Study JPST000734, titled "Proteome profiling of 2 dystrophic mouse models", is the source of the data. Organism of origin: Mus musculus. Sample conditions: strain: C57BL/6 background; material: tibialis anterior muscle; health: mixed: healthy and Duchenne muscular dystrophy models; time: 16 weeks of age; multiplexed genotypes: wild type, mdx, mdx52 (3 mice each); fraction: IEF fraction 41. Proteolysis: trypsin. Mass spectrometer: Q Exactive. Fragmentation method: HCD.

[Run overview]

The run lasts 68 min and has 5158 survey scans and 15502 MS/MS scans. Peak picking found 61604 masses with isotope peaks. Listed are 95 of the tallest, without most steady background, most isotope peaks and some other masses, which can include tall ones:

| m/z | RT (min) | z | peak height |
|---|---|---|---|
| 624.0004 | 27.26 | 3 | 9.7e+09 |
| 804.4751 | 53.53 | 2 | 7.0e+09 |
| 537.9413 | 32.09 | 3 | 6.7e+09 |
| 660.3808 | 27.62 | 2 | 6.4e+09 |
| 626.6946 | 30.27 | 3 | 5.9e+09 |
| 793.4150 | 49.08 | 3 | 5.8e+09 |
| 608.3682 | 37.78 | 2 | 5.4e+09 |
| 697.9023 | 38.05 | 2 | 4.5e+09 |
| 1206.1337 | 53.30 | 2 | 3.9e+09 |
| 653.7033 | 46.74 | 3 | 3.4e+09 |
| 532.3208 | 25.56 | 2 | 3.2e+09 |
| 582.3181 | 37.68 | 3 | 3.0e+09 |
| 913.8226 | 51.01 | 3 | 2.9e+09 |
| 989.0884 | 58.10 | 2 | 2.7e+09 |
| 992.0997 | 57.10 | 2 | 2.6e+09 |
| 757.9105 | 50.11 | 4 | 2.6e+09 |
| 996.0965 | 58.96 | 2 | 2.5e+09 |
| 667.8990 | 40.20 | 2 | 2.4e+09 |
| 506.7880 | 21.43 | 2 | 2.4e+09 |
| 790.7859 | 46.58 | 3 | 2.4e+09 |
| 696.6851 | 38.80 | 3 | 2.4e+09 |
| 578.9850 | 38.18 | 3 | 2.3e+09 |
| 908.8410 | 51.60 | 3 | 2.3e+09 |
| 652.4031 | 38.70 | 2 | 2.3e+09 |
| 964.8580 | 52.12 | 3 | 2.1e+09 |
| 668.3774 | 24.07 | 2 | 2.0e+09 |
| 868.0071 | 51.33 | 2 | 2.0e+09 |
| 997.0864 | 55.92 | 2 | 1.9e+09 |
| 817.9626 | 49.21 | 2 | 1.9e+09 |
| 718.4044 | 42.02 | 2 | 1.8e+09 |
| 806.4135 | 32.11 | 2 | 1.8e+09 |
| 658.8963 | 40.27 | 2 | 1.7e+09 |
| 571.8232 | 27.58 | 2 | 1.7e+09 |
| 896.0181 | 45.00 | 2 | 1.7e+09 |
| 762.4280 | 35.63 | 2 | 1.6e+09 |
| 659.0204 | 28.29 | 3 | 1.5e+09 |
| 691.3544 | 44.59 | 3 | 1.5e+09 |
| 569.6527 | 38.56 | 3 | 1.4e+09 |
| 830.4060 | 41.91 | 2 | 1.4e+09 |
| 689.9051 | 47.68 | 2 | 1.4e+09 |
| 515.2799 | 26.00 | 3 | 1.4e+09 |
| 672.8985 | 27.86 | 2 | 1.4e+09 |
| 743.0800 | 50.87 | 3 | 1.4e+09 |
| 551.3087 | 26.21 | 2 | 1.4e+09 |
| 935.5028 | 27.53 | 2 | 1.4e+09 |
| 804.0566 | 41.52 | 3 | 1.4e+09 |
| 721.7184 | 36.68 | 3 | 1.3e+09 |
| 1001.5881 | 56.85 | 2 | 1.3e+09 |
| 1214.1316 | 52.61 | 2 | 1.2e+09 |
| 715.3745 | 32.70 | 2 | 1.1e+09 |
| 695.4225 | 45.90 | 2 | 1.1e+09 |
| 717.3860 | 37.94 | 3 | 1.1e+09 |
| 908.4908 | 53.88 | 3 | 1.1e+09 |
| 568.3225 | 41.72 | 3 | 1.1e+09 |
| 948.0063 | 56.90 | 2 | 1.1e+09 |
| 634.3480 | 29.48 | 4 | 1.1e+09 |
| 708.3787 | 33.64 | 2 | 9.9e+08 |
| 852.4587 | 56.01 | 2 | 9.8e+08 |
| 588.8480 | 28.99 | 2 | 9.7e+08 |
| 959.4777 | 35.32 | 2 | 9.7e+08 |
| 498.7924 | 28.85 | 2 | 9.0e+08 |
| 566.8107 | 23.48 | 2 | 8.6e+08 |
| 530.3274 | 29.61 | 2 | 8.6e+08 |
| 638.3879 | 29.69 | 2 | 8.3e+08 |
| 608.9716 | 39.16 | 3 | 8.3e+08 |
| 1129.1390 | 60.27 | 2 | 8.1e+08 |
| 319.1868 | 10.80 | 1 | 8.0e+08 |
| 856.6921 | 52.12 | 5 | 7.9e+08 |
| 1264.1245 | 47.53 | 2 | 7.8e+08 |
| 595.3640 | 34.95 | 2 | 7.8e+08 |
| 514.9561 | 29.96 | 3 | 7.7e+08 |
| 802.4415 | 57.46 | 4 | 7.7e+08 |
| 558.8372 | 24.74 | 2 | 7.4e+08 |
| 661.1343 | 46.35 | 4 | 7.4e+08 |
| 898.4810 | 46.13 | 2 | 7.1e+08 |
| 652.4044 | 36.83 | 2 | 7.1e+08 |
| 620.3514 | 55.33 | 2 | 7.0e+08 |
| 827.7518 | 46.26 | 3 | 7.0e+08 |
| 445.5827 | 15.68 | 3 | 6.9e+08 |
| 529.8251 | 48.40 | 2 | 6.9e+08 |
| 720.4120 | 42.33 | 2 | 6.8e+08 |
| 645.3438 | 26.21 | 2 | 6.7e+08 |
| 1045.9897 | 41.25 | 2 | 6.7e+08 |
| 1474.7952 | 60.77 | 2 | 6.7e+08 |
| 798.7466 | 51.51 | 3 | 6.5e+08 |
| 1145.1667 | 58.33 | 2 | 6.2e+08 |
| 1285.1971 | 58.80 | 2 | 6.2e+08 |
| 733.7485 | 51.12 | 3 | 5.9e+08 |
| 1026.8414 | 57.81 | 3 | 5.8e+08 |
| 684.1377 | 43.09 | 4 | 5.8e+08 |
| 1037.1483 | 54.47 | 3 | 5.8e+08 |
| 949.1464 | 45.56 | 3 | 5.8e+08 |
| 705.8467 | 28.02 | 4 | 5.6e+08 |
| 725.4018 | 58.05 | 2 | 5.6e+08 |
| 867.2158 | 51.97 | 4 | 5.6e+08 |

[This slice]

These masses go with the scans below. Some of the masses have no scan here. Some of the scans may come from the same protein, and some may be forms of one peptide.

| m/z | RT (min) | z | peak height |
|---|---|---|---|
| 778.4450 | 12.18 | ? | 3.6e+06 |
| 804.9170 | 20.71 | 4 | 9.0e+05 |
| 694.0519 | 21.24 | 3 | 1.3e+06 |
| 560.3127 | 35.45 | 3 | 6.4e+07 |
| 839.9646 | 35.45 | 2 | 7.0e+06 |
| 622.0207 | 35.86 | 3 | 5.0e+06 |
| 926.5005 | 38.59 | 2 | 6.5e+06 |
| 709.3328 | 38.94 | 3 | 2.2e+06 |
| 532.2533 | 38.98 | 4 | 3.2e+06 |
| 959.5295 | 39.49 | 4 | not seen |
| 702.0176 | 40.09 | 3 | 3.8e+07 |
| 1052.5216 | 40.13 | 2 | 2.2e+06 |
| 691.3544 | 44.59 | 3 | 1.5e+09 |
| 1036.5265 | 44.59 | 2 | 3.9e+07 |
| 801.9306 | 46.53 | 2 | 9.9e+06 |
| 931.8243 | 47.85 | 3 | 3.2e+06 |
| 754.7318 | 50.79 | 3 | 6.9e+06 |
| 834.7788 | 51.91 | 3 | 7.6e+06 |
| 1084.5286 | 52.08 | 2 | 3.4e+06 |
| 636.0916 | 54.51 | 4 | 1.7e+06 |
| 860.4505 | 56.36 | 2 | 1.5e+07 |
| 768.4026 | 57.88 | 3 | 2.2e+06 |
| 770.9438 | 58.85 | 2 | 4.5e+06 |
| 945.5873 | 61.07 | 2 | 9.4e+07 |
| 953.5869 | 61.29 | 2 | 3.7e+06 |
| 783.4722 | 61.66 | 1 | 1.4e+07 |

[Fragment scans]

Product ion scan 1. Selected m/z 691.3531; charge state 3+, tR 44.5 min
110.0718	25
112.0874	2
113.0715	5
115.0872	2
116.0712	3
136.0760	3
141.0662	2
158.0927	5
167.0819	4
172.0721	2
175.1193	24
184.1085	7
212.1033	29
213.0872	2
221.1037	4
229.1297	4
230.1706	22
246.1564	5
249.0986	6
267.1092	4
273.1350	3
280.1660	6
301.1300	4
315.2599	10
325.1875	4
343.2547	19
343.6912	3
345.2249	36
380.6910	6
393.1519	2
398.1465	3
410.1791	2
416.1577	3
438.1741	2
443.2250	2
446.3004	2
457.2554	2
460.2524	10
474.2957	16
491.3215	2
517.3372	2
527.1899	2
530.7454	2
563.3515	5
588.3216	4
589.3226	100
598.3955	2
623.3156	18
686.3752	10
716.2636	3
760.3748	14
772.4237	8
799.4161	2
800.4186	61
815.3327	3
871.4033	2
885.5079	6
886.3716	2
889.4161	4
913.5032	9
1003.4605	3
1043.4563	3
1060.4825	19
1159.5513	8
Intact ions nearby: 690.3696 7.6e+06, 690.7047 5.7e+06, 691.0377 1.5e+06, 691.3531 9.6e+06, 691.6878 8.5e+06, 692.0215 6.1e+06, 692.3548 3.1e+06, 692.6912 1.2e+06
Identified fragments: 110.0718 imm. H | 112.0874 imm. R-NH3 | 136.0760 imm. Y | 158.0927 y_1-NH3 | 172.0721 int GN | 175.1193 y_1 | 184.1085 int PN-CO | 212.1033 int PN | 213.0872 int DP | 229.1297 y_2-NH3 | 230.1706 cleaved tag | 246.1564 y_2 | 249.0986 int EH-H2O | 267.1092 int EH | 273.1350 int HY-CO | 301.1300 int HY | 315.2599 a_1 | 325.1875 int PNI | 343.2547 b_1 | 345.2249 y_3 | 380.6910 y_6²⁺ | 416.1577 int HYD | 438.1741 int GNEH | 443.2250 y_4-NH3 | 446.3004 a_2 | 460.2524 y_4 | 474.2957 b_2 | 530.7454 y_9²⁺ | 589.3226 b_3 | 623.3156 y_5 | 686.3752 b_4 | 760.3748 y_6 | 772.4237 a_5 | 800.4186 b_5 | 871.4033 y_7-H2O | 885.5079 a_6 | 889.4161 y_7 | 913.5032 b_6 | 1003.4605 y_8 | 1043.4563 y_9-NH3 | 1060.4825 y_9 | 1159.5513 y_10
Interpretation: [TMT6plex]-IMDPNIVGNEHYDVAR
Confidence: firm, 99%
Lower-ranked matches: none
Source protein: ATP synthase F(1) complex catalytic subunit beta, mitochondrial (Atp5f1b, P56480)

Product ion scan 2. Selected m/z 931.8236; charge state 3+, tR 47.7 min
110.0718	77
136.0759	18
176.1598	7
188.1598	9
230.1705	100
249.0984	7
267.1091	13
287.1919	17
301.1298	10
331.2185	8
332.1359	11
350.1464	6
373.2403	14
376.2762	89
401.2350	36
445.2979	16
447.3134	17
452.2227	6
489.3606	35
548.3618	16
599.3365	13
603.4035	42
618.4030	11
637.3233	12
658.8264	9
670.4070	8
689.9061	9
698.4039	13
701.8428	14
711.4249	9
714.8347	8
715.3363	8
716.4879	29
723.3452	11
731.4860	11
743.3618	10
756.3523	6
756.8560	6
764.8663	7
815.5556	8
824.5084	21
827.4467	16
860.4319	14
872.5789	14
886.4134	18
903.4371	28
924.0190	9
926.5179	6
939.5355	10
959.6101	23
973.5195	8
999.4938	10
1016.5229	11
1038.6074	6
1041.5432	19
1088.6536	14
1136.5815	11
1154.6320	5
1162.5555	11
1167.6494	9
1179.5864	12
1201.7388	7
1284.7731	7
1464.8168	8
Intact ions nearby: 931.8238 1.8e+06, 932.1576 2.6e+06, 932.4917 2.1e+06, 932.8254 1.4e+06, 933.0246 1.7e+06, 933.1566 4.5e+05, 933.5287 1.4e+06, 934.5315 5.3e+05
Identified fragments: 110.0718 imm. H | 136.0759 imm. Y | 230.1705 cleaved tag | 249.0984 int HE-H2O | 267.1091 int HE | 301.1298 int YH | 331.2185 b_1 | 376.2762 y_1 | 452.2227 b_6²⁺ | 489.3606 y_2 | 599.3365 b_3-NH3 | 603.4035 y_3 | 658.8264 b_9²⁺ | 714.8347 b_10-NH3²⁺ | 715.3363 b_10-NH3²⁺ M+1 | 716.4879 y_4 | 723.3452 b_10²⁺ | 815.5556 y_5 | 872.5789 y_6 | 886.4134 b_6-NH3 | 903.4371 b_6 | 959.6101 y_7 | 999.4938 b_7-NH3 | 1016.5229 b_7 | 1088.6536 y_8 | 1162.5555 b_8-NH3 | 1179.5864 b_8 | 1201.7388 y_9 | 1284.7731 y_10-CH4SO
Interpretation: [TMT6plex]-TREGN[Deamidated]DLYHEM[Oxidation]IESGVINLK[TMT6plex]
Confidence: good, 90%
Lower-ranked matches: none
Source protein: ATP synthase F(1) complex catalytic subunit beta, mitochondrial (Atp5f1b, P56480)

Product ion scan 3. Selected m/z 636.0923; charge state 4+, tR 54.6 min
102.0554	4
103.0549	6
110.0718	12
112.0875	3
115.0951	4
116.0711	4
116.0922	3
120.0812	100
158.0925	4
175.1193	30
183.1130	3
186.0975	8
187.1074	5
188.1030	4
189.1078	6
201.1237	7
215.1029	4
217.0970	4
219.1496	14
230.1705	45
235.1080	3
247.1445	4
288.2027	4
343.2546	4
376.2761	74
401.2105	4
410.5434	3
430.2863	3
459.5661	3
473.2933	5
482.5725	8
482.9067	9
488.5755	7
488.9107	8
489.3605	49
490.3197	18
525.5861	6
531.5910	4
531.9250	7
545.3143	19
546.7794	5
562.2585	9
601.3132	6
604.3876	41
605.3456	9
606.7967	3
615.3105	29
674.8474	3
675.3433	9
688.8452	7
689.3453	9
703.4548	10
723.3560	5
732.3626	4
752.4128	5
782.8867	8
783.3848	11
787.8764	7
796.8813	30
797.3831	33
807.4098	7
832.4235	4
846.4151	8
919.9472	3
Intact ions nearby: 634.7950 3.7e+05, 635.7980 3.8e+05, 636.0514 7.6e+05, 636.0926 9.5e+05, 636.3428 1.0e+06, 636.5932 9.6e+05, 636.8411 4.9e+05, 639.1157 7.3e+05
Identified fragments: 102.0554 imm. E | 110.0718 imm. H | 112.0875 imm. R-NH3 | 120.0812 imm. F | 187.1074 int VD-CO | 215.1029 int VD | 217.0970 int FS-H2O | 219.1496 int VF-CO | 230.1705 cleaved tag | 235.1080 int FS | 247.1445 int VF | 343.2546 b_1 | 376.2761 y_1 | 410.5434 b_8³⁺ | 430.2863 b_2 | 459.5661 b_9³⁺ | 488.5755 b_10³⁺ | 488.9107 b_10³⁺ M+1 | 489.3605 y_2 | 531.5910 b_11³⁺ | 531.9250 b_11³⁺ M+1 | 545.3143 b_3 | 546.7794 b_7²⁺ | 604.3876 y_3 | 606.7967 b_8-NH3²⁺ | 615.3105 b_8²⁺ | 688.8452 b_9²⁺ | 689.3453 b_9²⁺ M+1 | 703.4548 y_4 | 723.3560 b_10-H2O²⁺ | 732.3626 b_10²⁺ | 787.8764 b_11-H2O²⁺ | 796.8813 b_11²⁺ | 797.3831 b_11²⁺ M+1 | 807.4098 b_5 | 846.4151 b_12²⁺ | 919.9472 b_13²⁺
Interpretation: [TMT6plex]-LSDFDREHFSEVFVDLK[TMT6plex]
Confidence: firm, 99%
Lower-ranked matches: none
Source protein: 5'-3' exoribonuclease 1 (Xrn1, P97789)

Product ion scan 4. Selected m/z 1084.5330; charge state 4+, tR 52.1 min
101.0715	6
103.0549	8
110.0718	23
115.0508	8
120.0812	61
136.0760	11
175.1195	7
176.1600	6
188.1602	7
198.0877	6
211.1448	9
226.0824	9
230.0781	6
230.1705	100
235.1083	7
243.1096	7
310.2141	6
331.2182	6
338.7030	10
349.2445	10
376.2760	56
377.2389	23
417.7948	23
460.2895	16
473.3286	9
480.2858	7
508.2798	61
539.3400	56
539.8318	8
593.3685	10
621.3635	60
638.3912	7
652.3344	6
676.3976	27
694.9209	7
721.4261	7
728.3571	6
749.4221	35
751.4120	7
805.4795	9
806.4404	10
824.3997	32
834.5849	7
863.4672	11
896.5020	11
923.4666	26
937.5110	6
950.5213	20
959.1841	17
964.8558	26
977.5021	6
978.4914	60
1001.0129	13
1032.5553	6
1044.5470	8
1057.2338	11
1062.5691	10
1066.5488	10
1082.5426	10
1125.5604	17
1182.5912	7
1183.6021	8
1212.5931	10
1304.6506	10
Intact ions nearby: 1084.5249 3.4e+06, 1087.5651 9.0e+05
Identified fragments: 101.0715 imm. Q | 110.0718 imm. H | 115.0508 int GG | 120.0812 imm. F | 136.0760 imm. Y | 230.0781 int GGD | 230.1705 cleaved tag | 235.1083 int FS | 243.1096 int NQ | 338.7030 y_3²⁺ | 349.2445 a_1 | 376.2760 y_1 | 377.2389 b_1 | 480.2858 a_2 | 508.2798 b_2 | 539.3400 y_2 | 593.3685 a_3 | 621.3635 b_3 | 676.3976 y_3 | 721.4261 a_4 | 749.4221 b_4 | 806.4404 b_5 | 863.4672 b_6 | 937.5110 y_5 | 978.4914 b_7 | 1001.0129 y_12²⁺ | 1066.5488 y_6 | 1082.5426 y_13²⁺ | 1125.5604 b_8 | 1182.5912 y_15²⁺ | 1212.5931 b_9
Interpretation: [TMT6plex]-FMIQGGDFSNQNGTGGESIYGEK[TMT6plex]FEDENFHYK[TMT6plex] with an M+2 precursor
Confidence: fair, 80%
Lower-ranked matches: [TMT6plex]-FMIQGGDFSNQN[Deamidated]GTGGESIYGEK[TMT6plex]FEDENFHYK[TMT6plex] with an M+1 precursor (speculative, 15%)
Source protein: Peptidyl-prolyl cis-trans isomerase D (Ppid, Q9CR16)

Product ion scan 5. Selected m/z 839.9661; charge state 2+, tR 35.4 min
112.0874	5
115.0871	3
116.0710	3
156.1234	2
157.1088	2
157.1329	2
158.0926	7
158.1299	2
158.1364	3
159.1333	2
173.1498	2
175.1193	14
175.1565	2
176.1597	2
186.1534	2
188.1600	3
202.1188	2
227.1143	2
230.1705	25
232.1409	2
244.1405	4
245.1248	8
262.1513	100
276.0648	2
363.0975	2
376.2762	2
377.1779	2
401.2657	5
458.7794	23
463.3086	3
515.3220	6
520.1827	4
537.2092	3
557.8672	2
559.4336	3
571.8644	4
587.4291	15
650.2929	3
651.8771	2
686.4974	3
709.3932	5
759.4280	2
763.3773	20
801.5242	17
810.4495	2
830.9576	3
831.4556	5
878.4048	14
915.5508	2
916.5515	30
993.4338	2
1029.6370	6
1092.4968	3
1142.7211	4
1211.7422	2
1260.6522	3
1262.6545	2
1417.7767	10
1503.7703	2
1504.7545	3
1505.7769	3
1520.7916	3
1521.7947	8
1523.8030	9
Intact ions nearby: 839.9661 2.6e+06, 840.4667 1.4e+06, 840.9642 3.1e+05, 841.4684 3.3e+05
Identified fragments: 112.0874 imm. R-NH3 | 157.1088 y_1-H2O | 158.0926 y_1-NH3 | 175.1193 y_1 | 230.1705 cleaved tag | 244.1405 y_2-H2O | 245.1248 y_2-NH3 | 262.1513 y_2 | 276.0648 int C[Carbamidomethyl]D | 363.0975 int C[Carbamidomethyl]DS | 377.1779 y_3 | 515.3220 b_5²⁺ | 520.1827 y_4-NH3 | 537.2092 y_4 | 559.4336 a_1 | 571.8644 b_6²⁺ | 587.4291 b_1 | 650.2929 y_5 | 651.8771 b_7²⁺ | 686.4974 b_2 | 709.3932 b_8²⁺ | 763.3773 y_6 | 801.5242 b_3 | 830.9576 parent-H2O²⁺ | 831.4556 parent-NH3²⁺ | 878.4048 y_7 | 916.5515 b_4 | 993.4338 y_8 | 1029.6370 b_5 | 1092.4968 y_9 | 1142.7211 b_6 | 1417.7767 b_8
Interpretation: [TMT6plex]-K[TMT6plex]VDDIIC[Carbamidomethyl]DSR
Confidence: firm, 99%
Lower-ranked matches: none
Source protein: Laminin subunit beta-1 (Lamb1, P02469)

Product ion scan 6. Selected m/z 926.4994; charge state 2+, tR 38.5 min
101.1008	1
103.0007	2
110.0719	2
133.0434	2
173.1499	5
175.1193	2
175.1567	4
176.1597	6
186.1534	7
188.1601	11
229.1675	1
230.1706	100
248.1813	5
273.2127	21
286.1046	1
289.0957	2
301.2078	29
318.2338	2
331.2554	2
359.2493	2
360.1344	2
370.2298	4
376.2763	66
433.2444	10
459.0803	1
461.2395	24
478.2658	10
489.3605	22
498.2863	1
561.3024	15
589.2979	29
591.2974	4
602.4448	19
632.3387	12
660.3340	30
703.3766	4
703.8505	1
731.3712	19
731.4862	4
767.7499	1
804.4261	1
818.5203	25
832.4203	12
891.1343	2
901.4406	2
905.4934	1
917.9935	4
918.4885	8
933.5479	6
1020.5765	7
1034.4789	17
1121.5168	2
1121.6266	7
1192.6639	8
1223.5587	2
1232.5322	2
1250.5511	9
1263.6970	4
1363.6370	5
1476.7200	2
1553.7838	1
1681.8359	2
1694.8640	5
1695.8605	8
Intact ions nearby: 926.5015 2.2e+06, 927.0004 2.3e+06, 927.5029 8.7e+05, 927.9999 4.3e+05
Identified fragments: 133.0434 imm. C(cam) | 230.1706 cleaved tag | 273.2127 a_1 | 289.0957 int C[Carbamidomethyl]Q | 301.2078 b_1 | 359.2493 y_1-NH3 | 360.1344 int C[Carbamidomethyl]QA | 376.2763 y_1 | 433.2444 a_2 | 461.2395 b_2 | 489.3605 y_2 | 561.3024 a_3 | 589.2979 b_3 | 602.4448 y_3 | 632.3387 a_4 | 660.3340 b_4 | 703.3766 a_5 | 731.3712 b_5 | 731.4862 y_4 | 804.4261 a_6 | 818.5203 y_5 | 832.4203 b_6 | 901.4406 b_7-H2O | 917.9935 parent-NH3²⁺ | 918.4885 parent-NH3²⁺ M+1 | 933.5479 y_6 | 1020.5765 y_7 | 1034.4789 b_8 | 1121.5168 b_9 | 1121.6266 y_8 | 1192.6639 y_9 | 1232.5322 b_10-H2O | 1250.5511 b_10 | 1263.6970 y_10 | 1363.6370 b_11 | 1476.7200 b_12
Interpretation: [TMT6plex]-AC[Carbamidomethyl]QAATSDSELLK[TMT6plex]
Confidence: firm, 99%
Lower-ranked matches: none
Source protein: Talin-2 (Tln2, Q71LX4)

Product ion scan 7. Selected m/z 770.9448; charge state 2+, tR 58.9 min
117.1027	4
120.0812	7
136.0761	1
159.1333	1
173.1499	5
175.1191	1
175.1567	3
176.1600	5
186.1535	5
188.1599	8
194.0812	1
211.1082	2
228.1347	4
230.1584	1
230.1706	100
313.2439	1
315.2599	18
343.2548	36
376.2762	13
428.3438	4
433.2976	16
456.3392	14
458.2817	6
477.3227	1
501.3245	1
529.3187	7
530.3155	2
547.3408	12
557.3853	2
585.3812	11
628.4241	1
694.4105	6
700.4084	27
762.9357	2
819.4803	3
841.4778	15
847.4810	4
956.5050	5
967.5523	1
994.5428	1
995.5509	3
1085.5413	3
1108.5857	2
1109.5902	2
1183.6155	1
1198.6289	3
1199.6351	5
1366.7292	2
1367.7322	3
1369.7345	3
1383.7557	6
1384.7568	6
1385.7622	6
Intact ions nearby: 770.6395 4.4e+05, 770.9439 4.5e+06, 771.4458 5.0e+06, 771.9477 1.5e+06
Identified fragments: 120.0812 imm. F | 230.1706 cleaved tag | 315.2599 a_1 | 343.2548 b_1 | 376.2762 y_1 | 428.3438 a_2 | 433.2976 y_2 | 456.3392 b_2 | 530.3155 y_3-NH3 | 547.3408 y_3 | 557.3853 a_3 | 585.3812 b_3 | 694.4105 y_4 | 700.4084 b_4 | 819.4803 a_5 | 841.4778 y_5 | 847.4810 b_5 | 956.5050 y_6 | 994.5428 b_6 | 1085.5413 y_7 | 1108.5857 b_7 | 1109.5902 b_7 M+1 | 1198.6289 y_8
Interpretation: [TMT6plex]-LLQ[Deamidated]DFFNGK[TMT6plex]
Confidence: firm, 99%
Lower-ranked matches: none
Source protein: Heat shock cognate 71 kDa protein (Hspa8, P63017) (or a close relative)

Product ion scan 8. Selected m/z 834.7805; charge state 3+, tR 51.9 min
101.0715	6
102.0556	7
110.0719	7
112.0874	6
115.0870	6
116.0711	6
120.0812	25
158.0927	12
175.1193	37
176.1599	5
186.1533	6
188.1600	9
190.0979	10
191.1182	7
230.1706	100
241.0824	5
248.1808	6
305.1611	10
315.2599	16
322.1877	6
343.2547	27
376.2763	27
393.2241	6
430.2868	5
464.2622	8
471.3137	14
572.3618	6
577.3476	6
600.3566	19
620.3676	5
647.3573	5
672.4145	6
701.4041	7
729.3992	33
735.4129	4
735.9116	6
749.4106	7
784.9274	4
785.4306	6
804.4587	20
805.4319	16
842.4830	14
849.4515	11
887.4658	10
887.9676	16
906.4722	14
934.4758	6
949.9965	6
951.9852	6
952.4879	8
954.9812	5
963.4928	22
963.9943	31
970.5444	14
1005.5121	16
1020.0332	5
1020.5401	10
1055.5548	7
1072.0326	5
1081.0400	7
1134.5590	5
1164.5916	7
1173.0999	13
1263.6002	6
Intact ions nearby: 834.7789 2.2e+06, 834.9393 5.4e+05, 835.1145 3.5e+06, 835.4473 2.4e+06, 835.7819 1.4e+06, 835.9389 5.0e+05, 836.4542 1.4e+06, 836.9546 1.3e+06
Identified fragments: 101.0715 imm. Q | 102.0556 imm. E | 112.0874 imm. R-NH3 | 120.0812 imm. F | 158.0927 y_1-NH3 | 175.1193 y_1 | 230.1706 cleaved tag | 305.1611 y_2-NH3 | 315.2599 a_1 | 322.1877 y_2 | 343.2547 b_1 | 393.2241 y_3 | 464.2622 y_4 | 471.3137 b_2 | 572.3618 a_3 | 577.3476 y_5 | 600.3566 b_3 | 620.3676 b_8²⁺ | 701.4041 a_4 | 729.3992 b_4 | 749.4106 b_10²⁺ | 784.9274 b_11²⁺ | 785.4306 b_11²⁺ M+1 | 805.4319 y_7 | 842.4830 b_5 | 849.4515 b_12²⁺ | 887.4658 y_15²⁺ | 887.9676 y_15²⁺ M+1 | 906.4722 b_13²⁺ | 934.4758 y_8 | 951.9852 y_16²⁺ | 952.4879 y_16²⁺ M+1 | 954.9812 b_14-NH3²⁺ | 963.4928 b_14²⁺ | 963.9943 b_14²⁺ M+1 | 970.5444 b_6 | 1005.5121 y_9 | 1020.0332 b_15²⁺ | 1020.5401 b_15²⁺ M+1 | 1055.5548 b_16²⁺ | 1072.0326 y_18-NH3²⁺ | 1134.5590 y_10 | 1263.6002 y_11
Interpretation: [TMT6plex]-LQEEIQLREEAENNLAAFR
Confidence: firm, 99%
Lower-ranked matches: none
Source protein: Desmin (Des, P31001)

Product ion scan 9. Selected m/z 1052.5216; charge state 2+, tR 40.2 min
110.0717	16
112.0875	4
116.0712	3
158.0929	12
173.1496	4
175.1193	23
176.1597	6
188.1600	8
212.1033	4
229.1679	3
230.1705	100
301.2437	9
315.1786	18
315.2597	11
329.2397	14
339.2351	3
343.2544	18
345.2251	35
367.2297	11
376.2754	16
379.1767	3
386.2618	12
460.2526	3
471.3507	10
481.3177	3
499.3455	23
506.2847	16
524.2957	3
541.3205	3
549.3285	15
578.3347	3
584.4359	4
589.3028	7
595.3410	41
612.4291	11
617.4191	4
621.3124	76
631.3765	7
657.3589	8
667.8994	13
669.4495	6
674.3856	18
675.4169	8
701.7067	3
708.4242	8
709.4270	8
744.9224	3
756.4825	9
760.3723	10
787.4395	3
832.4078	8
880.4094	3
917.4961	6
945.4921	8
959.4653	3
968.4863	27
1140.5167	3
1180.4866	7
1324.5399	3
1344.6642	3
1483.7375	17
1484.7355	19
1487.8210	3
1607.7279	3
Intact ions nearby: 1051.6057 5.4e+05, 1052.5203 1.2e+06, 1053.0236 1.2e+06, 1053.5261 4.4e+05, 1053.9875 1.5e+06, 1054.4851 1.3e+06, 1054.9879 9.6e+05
Compared with scan 1, the neutral mass is about 31.99 Da heavier. Shared peaks include that scan's b_1, y_1, y_3, y_4 and y_6. Moved by the same mass: that scan's b_2 to 506.2847, b_3 to 621.3124, b_5 to 832.4078, b_6 to 945.4921.
Identified fragments: 110.0717 imm. H | 112.0875 imm. R-NH3 | 158.0929 y_1-NH3 | 175.1193 y_1 | 230.1705 cleaved tag | 315.2597 a_1 | 343.2544 b_1 | 345.2251 y_3 | 460.2526 y_4 | 506.2847 b_2 | 621.3124 b_3 | 760.3723 y_6 | 832.4078 b_5 | 880.4094 b_13²⁺ | 917.4961 a_6 | 945.4921 b_6 | 1344.6642 b_10 | 1483.7375 y_13 | 1484.7355 y_13 M+1
Interpretation: [TMT6plex]-IM[Dioxidation]DPNIVGNEHYDVAR
Confidence: good, 90%
Lower-ranked matches: none
Source protein: ATP synthase F(1) complex catalytic subunit beta, mitochondrial (Atp5f1b, P56480)

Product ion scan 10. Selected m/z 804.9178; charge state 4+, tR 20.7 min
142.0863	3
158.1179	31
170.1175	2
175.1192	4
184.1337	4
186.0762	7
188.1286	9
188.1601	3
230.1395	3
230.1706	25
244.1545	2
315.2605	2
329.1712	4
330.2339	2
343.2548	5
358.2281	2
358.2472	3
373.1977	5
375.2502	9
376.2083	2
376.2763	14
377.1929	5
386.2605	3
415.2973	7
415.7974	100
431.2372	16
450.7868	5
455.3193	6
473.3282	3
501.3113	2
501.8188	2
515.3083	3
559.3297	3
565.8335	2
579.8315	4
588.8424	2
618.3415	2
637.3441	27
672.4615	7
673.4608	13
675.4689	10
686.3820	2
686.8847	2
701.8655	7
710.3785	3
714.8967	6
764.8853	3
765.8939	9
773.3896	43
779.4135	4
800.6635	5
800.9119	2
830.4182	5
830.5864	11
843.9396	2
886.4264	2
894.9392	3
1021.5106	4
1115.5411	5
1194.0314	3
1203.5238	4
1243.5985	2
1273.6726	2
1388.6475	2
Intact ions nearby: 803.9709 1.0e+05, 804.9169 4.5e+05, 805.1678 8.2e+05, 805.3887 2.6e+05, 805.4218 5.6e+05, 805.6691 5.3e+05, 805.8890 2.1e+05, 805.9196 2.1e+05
Identified fragments: 230.1706 cleaved tag | 330.2339 a_1 | 358.2281 b_1 | 358.2472 b_2²⁺ | 376.2763 y_1 | 415.7974 y_3²⁺ | 450.7868 b_4²⁺ | 455.3193 int PK[TMT6plex] | 501.8188 y_5²⁺ | 515.3083 b_5²⁺ | 579.8315 b_6²⁺ | 637.3441 b_7²⁺ | 686.3820 y_10²⁺ | 686.8847 y_10²⁺ M+1 | 701.8655 b_8²⁺ | 714.8967 y_11²⁺ | 765.8939 b_9²⁺ | 779.4135 y_12²⁺ | 800.6635 parent-NH3⁴⁺ | 800.9119 parent-NH3⁴⁺ M+1 | 830.4182 b_10²⁺ | 830.5864 y_3 | 843.9396 y_13²⁺ | 886.4264 b_11-NH3²⁺ | 894.9392 b_11²⁺ | 1194.0314 b_19²⁺ | 1273.6726 b_7
Interpretation: [TMT6plex]-QK[TMT6plex]ANEEDEQEEGGD[Dehydrated]GASGDPK[TMT6plex]K[TMT6plex]
Confidence: tentative, 55%
Lower-ranked matches: [TMT6plex]-QK[TMT6plex]ANEEDEQEEGGDGAS[Dehydrated]GDPK[TMT6plex]K[TMT6plex] (speculative, 15%); [TMT6plex]-QK[TMT6plex]ANEEDEQEEGGDGASGD[Dehydrated]PK[TMT6plex]K[TMT6plex] (speculative, 15%)
Source protein: 28 kDa heat- and acid-stable phosphoprotein (Pdap1, Q3UHX2)

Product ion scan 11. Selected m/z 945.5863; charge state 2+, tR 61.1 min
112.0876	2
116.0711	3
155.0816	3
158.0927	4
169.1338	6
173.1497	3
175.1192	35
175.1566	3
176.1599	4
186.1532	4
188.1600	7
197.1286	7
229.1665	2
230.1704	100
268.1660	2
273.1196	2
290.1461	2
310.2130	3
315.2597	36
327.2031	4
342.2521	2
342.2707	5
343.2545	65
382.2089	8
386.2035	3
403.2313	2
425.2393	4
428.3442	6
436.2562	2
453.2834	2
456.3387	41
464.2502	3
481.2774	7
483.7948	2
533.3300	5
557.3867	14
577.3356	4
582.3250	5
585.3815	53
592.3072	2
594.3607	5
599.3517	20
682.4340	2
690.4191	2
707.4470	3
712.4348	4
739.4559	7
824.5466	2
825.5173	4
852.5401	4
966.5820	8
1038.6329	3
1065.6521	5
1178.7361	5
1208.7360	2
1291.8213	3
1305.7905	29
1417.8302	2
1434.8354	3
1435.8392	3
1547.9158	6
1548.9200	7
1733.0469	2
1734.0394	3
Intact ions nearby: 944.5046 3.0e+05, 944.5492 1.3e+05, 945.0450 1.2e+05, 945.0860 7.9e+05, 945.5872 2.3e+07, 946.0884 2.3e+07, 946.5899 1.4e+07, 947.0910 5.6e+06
Identified fragments: 112.0876 imm. R-NH3 | 155.0816 int PG | 158.0927 y_1-NH3 | 169.1338 int PV-CO | 175.1192 y_1 | 197.1286 int PV | 230.1704 cleaved tag | 268.1660 int PGL | 273.1196 y_2-NH3 | 290.1461 y_2 | 310.2130 int IPV | 315.2597 a_1 | 327.2031 int LNV | 343.2545 b_1 | 382.2089 int PGLN | 386.2035 y_3-NH3 | 403.2313 y_3 | 425.2393 int PVLD | 428.3442 a_2 | 456.3387 b_2 | 481.2774 int PGLNV | 557.3867 a_3 | 582.3250 y_5-NH3 | 585.3815 b_3 | 594.3607 int PGLNVL | 599.3517 y_5 | 682.4340 b_4 | 712.4348 y_6 | 739.4559 b_5 | 824.5466 a_6 | 825.5173 y_7 | 852.5401 b_6 | 966.5820 b_7 | 1038.6329 y_9 | 1065.6521 b_8 | 1178.7361 b_9 | 1208.7360 y_11 | 1291.8213 b_10 | 1305.7905 y_12 | 1434.8354 y_13 | 1435.8392 y_13 M+1 | 1547.9158 y_14 | 1548.9200 y_14 M+1
Interpretation: [TMT6plex]-ILEPGLNVLIPVLDR
Confidence: firm, 99%
Lower-ranked matches: none
Source protein: Stomatin-like protein 2, mitochondrial (Stoml2, Q99JB2)

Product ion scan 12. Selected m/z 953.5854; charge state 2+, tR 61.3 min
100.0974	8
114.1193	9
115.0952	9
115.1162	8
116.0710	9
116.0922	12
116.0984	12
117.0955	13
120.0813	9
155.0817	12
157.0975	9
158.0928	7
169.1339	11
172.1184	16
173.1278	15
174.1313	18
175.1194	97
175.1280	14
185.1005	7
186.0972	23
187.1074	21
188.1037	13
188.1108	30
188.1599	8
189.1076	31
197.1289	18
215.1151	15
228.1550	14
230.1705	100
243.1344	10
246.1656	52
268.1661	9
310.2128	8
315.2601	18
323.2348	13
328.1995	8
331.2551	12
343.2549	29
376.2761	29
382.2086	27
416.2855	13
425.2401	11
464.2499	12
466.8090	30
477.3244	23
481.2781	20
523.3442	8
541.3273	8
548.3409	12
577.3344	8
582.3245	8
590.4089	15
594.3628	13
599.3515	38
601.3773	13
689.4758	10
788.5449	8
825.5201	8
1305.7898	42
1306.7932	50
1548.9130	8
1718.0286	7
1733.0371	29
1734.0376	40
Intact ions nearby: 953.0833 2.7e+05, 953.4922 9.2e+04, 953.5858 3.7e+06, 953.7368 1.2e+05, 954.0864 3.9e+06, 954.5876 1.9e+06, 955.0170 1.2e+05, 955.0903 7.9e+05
Identified fragments: -
Interpretation: unidentified

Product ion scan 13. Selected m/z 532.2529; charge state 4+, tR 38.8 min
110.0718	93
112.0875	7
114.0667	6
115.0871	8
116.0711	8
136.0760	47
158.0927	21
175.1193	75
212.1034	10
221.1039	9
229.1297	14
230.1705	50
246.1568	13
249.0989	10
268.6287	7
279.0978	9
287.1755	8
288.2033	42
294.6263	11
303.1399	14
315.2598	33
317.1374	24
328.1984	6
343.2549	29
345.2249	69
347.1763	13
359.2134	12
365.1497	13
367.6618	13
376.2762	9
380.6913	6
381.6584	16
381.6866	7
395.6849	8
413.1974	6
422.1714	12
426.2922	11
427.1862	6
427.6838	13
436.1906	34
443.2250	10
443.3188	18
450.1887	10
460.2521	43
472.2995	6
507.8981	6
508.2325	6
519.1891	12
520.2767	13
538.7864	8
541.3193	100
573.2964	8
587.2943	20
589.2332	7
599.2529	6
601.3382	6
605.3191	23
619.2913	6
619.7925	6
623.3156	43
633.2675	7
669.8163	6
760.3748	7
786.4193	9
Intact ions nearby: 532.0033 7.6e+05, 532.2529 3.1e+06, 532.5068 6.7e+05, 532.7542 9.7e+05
Against scan 1, this peptide measures about 53.95 Da heavier. Recurring here: scan 1's b_1, y_1, y_2, y_3, y_4, y_5, y_6 and y_6²⁺.
Identified fragments: 110.0718 imm. H | 112.0875 imm. R-NH3 | 136.0760 imm. Y | 158.0927 y_1-NH3 | 175.1193 y_1 | 212.1034 int PN | 229.1297 y_2-NH3 | 230.1705 cleaved tag | 246.1568 y_2 | 279.0978 int YD | 315.2598 a_1 | 328.1984 y_3-NH3 | 343.2549 b_1 | 345.2249 y_3 | 380.6913 y_6²⁺ | 426.2922 b_2-CH4SO | 443.2250 y_4-NH3 | 460.2521 y_4 | 507.8981 y_13³⁺ | 508.2325 y_13³⁺ M+1 | 541.3193 b_3-CH4SO | 599.2529 y_10²⁺ | 605.3191 b_3 | 623.3156 y_5 | 760.3748 y_6
Interpretation: [TMT6plex]-IM[Oxidation]DPNIVGNEHYDVAR + a calcium ion in place of two protons (+37.947 Da) (site open)
Confidence: good, 90%
Lower-ranked matches: none
Source protein: ATP synthase F(1) complex catalytic subunit beta, mitochondrial (Atp5f1b, P56480)

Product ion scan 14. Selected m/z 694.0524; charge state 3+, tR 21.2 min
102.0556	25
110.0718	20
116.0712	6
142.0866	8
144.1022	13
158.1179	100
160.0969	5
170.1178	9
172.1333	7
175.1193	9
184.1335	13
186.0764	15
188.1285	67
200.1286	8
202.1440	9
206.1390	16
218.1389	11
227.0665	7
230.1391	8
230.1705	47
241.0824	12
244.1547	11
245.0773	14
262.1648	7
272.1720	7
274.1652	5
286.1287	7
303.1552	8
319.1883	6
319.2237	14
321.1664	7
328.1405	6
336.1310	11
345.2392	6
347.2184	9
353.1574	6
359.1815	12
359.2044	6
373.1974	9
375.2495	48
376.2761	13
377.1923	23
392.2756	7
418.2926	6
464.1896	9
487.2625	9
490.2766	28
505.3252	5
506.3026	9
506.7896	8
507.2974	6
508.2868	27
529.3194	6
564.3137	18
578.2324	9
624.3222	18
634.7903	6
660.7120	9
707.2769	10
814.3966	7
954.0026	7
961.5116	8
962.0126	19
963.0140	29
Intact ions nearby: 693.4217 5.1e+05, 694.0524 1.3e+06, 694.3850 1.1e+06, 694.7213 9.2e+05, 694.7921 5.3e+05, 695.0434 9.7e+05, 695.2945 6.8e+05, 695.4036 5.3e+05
Identified fragments: 102.0556 imm. E | 230.1705 cleaved tag | 244.1547 y_2-H2O²⁺ | 373.1974 b_4²⁺ | 376.2761 y_1 | 505.3252 y_2 | 529.3194 b_2
Interpretation: [TMT6plex]-AK[Succinyl]SEENTK[TMT6plex]EEK[TMT6plex]
Confidence: speculative, 35%
Lower-ranked matches: none
Source protein: Hsc70-interacting protein (St13, Q99L47), if the peptide is right

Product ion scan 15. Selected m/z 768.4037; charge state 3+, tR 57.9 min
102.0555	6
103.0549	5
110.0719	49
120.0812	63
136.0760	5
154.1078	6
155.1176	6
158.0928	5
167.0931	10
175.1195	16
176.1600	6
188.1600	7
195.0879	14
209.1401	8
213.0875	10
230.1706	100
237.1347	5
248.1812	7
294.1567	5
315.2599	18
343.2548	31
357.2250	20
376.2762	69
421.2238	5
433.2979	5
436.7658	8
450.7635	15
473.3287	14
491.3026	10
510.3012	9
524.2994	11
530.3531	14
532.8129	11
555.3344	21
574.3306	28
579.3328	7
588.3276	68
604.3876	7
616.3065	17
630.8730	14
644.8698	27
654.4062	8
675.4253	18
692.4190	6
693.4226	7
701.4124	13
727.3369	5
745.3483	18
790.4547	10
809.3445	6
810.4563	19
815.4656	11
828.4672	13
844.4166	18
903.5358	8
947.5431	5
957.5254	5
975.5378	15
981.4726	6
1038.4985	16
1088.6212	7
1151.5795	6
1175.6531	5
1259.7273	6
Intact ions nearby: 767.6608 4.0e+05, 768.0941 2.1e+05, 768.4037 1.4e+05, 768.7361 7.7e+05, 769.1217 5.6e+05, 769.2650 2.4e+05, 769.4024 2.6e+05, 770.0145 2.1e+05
Identified fragments: 102.0555 imm. E | 110.0719 imm. H | 120.0812 imm. F | 158.0928 y_1-NH3 | 175.1195 y_1 | 230.1706 cleaved tag | 294.1567 int GHV | 315.2599 a_1 | 343.2548 b_1 | 357.2250 y_3-CH4SO | 421.2238 y_3 | 555.3344 b_3 | 616.3065 y_6-CH4SO | 654.4062 b_4 | 745.3483 y_7-CH4SO | 809.3445 y_7 | 810.4563 b_6-H2O | 828.4672 b_6 | 844.4166 y_8-CH4SO | 947.5431 a_7 | 957.5254 b_7-H2O | 975.5378 b_7 | 981.4726 y_9-CH4SO | 1038.4985 y_10-CH4SO | 1088.6212 b_8 | 1151.5795 y_11-CH4SO
Interpretation: [TMT6plex]-IPDVSSFLLGHVEGSDM[Oxidation]VR
Confidence: firm, 99%
Lower-ranked matches: none
Source protein: Protein O-mannose kinase (Pomk, Q3TUA9)

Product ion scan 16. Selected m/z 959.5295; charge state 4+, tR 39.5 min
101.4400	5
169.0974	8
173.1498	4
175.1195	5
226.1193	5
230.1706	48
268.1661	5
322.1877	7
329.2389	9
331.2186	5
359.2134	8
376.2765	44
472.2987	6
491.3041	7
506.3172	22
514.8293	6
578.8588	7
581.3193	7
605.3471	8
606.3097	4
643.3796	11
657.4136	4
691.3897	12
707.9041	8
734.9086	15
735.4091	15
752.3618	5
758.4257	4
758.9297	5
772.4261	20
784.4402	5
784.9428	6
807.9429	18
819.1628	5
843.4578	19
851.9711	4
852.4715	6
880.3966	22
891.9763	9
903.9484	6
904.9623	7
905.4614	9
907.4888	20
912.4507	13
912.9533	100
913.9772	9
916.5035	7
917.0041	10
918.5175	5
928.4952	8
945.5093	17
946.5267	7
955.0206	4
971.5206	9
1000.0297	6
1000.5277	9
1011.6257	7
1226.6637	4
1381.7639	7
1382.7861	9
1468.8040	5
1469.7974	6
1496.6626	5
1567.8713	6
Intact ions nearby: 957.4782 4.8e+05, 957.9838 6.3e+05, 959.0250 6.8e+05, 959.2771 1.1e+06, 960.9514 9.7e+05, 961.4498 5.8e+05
Identified fragments: 226.1193 int GPA | 230.1706 cleaved tag | 268.1661 int PAV | 331.2186 a_1 | 359.2134 b_1 | 376.2765 y_1 | 472.2987 b_2 | 491.3041 y_2 | 506.3172 y_4²⁺ | 514.8293 b_5²⁺ | 578.8588 b_6²⁺ | 643.3796 b_7²⁺ | 691.3897 y_8²⁺ | 707.9041 b_8²⁺ | 734.9086 y_9²⁺ | 735.4091 y_9²⁺ M+1 | 772.4261 b_9²⁺ | 784.4402 y_10²⁺ | 784.9428 y_10²⁺ M+1 | 807.9429 b_10²⁺ | 843.4578 b_11²⁺ | 907.4888 b_12²⁺ | 946.5267 y_14²⁺ | 971.5206 b_13²⁺ | 1000.0297 b_14²⁺ | 1000.5277 b_14²⁺ M+1 | 1011.6257 y_4 | 1226.6637 b_19²⁺ | 1381.7639 y_8 | 1468.8040 y_9 | 1469.7974 y_9 M+1 | 1567.8713 y_10
Interpretation: [TMT6plex]-ELAQK[TMT6plex]QEEEAAQQGPAVVSPASDYK[TMT6plex]DK[TMT6plex] with an M+2 precursor
Confidence: firm, 99%
Lower-ranked matches: none
Source protein: Sperm-associated antigen 7 (Spag7, Q7TNE3)

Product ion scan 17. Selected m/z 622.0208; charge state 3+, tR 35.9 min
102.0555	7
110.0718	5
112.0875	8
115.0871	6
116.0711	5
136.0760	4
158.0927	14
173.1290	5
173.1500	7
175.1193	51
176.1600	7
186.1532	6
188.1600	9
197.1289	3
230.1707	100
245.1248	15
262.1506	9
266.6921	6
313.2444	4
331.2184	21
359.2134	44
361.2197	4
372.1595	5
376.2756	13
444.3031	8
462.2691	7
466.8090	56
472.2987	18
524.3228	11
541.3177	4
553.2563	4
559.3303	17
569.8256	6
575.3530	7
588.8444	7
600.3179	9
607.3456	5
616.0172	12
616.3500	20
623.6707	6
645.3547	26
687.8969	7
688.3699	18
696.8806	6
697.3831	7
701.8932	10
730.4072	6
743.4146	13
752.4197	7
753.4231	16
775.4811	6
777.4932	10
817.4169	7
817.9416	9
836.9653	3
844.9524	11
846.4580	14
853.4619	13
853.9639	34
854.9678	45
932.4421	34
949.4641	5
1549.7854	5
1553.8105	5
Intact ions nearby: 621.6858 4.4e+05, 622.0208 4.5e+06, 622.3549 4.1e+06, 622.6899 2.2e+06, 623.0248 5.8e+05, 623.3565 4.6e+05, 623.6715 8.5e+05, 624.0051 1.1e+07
Identified fragments: 102.0555 imm. E | 112.0875 imm. R-NH3 | 158.0927 y_1-NH3 | 175.1193 y_1 | 230.1707 cleaved tag | 245.1248 y_2-NH3 | 262.1506 y_2 | 331.2184 a_1 | 359.2134 b_1 | 361.2197 y_3 | 444.3031 a_2 | 462.2691 y_4 | 466.8090 y_6²⁺ | 472.2987 b_2 | 524.3228 y_7²⁺ | 541.3177 b_3-H2O | 559.3303 b_3 | 575.3530 y_5 | 588.8444 y_8²⁺ | 616.0172 parent-H2O³⁺ | 616.3500 parent-NH3³⁺ | 645.3547 b_7²⁺ | 688.3699 b_4 | 696.8806 y_10²⁺ | 697.3831 y_10²⁺ M+1 | 701.8932 b_8²⁺ | 743.4146 b_9-H2O²⁺ | 752.4197 b_9²⁺ | 753.4231 y_11²⁺ | 817.4169 b_5 | 836.9653 b_11-NH3²⁺ | 932.4421 b_6
Interpretation: [TMT6plex]-ELSEEDK[TMT6plex]LTVSR
Confidence: firm, 99%
Lower-ranked matches: none
Source protein: ATP synthase F(1) complex catalytic subunit beta, mitochondrial (Atp5f1b, P56480)

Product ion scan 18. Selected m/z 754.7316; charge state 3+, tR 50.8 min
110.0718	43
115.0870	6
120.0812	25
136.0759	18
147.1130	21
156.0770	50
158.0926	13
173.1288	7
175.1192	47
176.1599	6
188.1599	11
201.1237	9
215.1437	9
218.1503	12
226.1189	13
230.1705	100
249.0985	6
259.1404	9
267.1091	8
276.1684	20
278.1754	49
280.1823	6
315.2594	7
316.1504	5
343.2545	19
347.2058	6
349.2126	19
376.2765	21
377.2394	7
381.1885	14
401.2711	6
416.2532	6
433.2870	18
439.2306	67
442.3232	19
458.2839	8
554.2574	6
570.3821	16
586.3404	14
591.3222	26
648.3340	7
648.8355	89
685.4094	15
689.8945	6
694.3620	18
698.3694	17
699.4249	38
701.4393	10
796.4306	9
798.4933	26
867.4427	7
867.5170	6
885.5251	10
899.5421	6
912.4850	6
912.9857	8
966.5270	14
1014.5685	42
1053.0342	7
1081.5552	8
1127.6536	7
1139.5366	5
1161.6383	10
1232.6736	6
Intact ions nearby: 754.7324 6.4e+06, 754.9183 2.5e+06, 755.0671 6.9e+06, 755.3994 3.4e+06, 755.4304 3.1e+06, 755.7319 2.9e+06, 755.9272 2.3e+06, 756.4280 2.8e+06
Identified fragments: 120.0812 imm. F | 136.0759 imm. Y | 158.0926 y_1-NH3 | 175.1192 y_1 | 230.1705 cleaved tag | 259.1404 y_2-NH3 | 276.1684 y_2 | 316.1504 int TVD | 377.2394 b_1 | 439.2306 y_3 | 554.2574 y_4 | 591.3222 b_5²⁺ | 648.8355 b_6²⁺ | 698.3694 b_7²⁺ | 796.4306 b_9-H2O²⁺ | 912.4850 b_11²⁺ | 912.9857 b_11²⁺ M+1 | 966.5270 y_8 | 1081.5552 y_9
Interpretation: [TMT6plex]-FK[TMT6plex]NW[Dioxidation]DDVLTVDYTR
Confidence: good, 85%
Lower-ranked matches: none
Source protein: Protein flightless-1 homolog (Flii, Q9JJ28)

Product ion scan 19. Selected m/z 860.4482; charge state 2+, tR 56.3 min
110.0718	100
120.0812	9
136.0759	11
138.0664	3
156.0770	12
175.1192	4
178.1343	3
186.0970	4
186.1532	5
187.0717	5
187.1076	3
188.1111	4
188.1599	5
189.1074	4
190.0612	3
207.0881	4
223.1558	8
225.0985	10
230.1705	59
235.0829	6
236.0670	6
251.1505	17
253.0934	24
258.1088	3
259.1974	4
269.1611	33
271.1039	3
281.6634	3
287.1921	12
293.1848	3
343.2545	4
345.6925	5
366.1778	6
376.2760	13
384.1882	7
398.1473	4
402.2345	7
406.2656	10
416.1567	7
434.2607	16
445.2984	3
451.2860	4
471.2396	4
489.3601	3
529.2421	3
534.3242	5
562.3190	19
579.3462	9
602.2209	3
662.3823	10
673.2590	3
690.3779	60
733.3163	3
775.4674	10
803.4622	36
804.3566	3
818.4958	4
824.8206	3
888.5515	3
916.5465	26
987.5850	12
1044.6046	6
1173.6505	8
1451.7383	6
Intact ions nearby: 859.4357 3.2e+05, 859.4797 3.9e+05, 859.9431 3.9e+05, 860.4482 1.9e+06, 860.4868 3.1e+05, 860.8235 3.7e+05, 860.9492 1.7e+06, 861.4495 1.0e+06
Identified fragments: 110.0718 imm. H | 120.0812 imm. F | 136.0759 imm. Y | 187.0717 int GE | 225.0985 int DH-CO | 230.1705 cleaved tag | 251.1505 y_2-H2O | 253.0934 int DH | 258.1088 int AGE | 259.1974 a_1 | 269.1611 y_2 | 287.1921 b_1 | 366.1778 y_3-H2O | 384.1882 y_3 | 406.2656 a_2 | 416.1567 int YDH | 434.2607 b_2 | 529.2421 y_4-H2O | 534.3242 a_3 | 562.3190 b_3 | 662.3823 a_4 | 690.3779 b_4 | 733.3163 y_6 | 775.4674 a_5 | 803.4622 b_5 | 804.3566 y_7 | 888.5515 a_6 | 916.5465 b_6 | 987.5850 b_7 | 1044.6046 b_8 | 1173.6505 b_9 | 1451.7383 b_11
Interpretation: [TMT6plex]-GFQQILAGEYDHL
Confidence: firm, 99%
Lower-ranked matches: none
Source protein: ATP synthase F(1) complex catalytic subunit beta, mitochondrial (Atp5f1b, P56480)

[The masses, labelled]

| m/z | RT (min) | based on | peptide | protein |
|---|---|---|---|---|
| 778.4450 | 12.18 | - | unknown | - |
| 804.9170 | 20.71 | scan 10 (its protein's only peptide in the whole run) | [TMT6plex]-QK[TMT6plex]ANEEDEQEEGGD[Dehydrated]GASGDPK[TMT6plex]K[TMT6plex] (site uncertain) | Pdap1 (rests on one peptide) |
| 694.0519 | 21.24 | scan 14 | [TMT6plex]-AK[Succinyl]SEENTK[TMT6plex]EEK[TMT6plex] (only a guess) | St13, if the peptide is right |
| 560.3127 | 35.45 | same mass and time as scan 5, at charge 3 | [TMT6plex]-K[TMT6plex]VDDIIC[Carbamidomethyl]DSR | Lamb1 |
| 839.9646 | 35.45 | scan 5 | [TMT6plex]-K[TMT6plex]VDDIIC[Carbamidomethyl]DSR | Lamb1 |
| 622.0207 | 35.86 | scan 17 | [TMT6plex]-ELSEEDK[TMT6plex]LTVSR | Atp5f1b |
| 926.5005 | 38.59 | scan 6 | [TMT6plex]-AC[Carbamidomethyl]QAATSDSELLK[TMT6plex] | Tln2 |
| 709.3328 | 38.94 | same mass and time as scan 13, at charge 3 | [TMT6plex]-IM[Oxidation]DPNIVGNEHYDVAR plus a calcium ion in place of two protons (+37.947 Da), site not determined | Atp5f1b |
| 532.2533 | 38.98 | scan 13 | [TMT6plex]-IM[Oxidation]DPNIVGNEHYDVAR with a calcium ion in place of two protons (+37.947 Da) (unlocalised) | Atp5f1b |
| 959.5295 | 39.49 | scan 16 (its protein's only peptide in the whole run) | [TMT6plex]-ELAQK[TMT6plex]QEEEAAQQGPAVVSPASDYK[TMT6plex]DK[TMT6plex] with an M+2 precursor | Spag7 (rests on one peptide) |
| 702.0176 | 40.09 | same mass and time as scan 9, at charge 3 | [TMT6plex]-IM[Dioxidation]DPNIVGNEHYDVAR | Atp5f1b |
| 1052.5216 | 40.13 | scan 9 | [TMT6plex]-IM[Dioxidation]DPNIVGNEHYDVAR | Atp5f1b |
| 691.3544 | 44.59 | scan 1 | [TMT6plex]-IMDPNIVGNEHYDVAR | Atp5f1b |
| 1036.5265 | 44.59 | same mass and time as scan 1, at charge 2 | [TMT6plex]-IMDPNIVGNEHYDVAR | Atp5f1b |
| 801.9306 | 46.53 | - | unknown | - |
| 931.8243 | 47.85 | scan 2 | [TMT6plex]-TREGN[Deamidated]DLYHEM[Oxidation]IESGVINLK[TMT6plex] | Atp5f1b |
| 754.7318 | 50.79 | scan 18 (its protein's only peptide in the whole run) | [TMT6plex]-FK[TMT6plex]NW[Dioxidation]DDVLTVDYTR | Flii (rests on one peptide) |
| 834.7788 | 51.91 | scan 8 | [TMT6plex]-LQEEIQLREEAENNLAAFR | Des |
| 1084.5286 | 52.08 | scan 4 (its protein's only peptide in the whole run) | [TMT6plex]-FMIQGGDFSNQNGTGGESIYGEK[TMT6plex]FEDENFHYK[TMT6plex] with an M+2 precursor (uncertain) | Ppid (rests on one peptide) |
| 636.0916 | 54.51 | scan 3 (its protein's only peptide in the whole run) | [TMT6plex]-LSDFDREHFSEVFVDLK[TMT6plex] | Xrn1 (rests on one peptide) |
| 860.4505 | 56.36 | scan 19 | [TMT6plex]-GFQQILAGEYDHL | Atp5f1b |
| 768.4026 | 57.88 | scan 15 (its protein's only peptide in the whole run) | [TMT6plex]-IPDVSSFLLGHVEGSDM[Oxidation]VR | Pomk (rests on one peptide) |
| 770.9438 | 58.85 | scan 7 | [TMT6plex]-LLQ[Deamidated]DFFNGK[TMT6plex] | Hspa8 (or a close relative) |
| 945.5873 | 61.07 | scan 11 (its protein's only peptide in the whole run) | [TMT6plex]-ILEPGLNVLIPVLDR | Stoml2 (rests on one peptide) |
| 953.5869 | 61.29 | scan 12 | unknown | - |
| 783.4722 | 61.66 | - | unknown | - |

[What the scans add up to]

- Scans 1, 2, 9, 13, 17 and 19: 4 peptides of ATP synthase F(1) complex catalytic subunit beta, mitochondrial (Atp5f1b, P56480). These scans cover residues 240-259, 407-422, 445-456 and 490-502 of its 529 residues.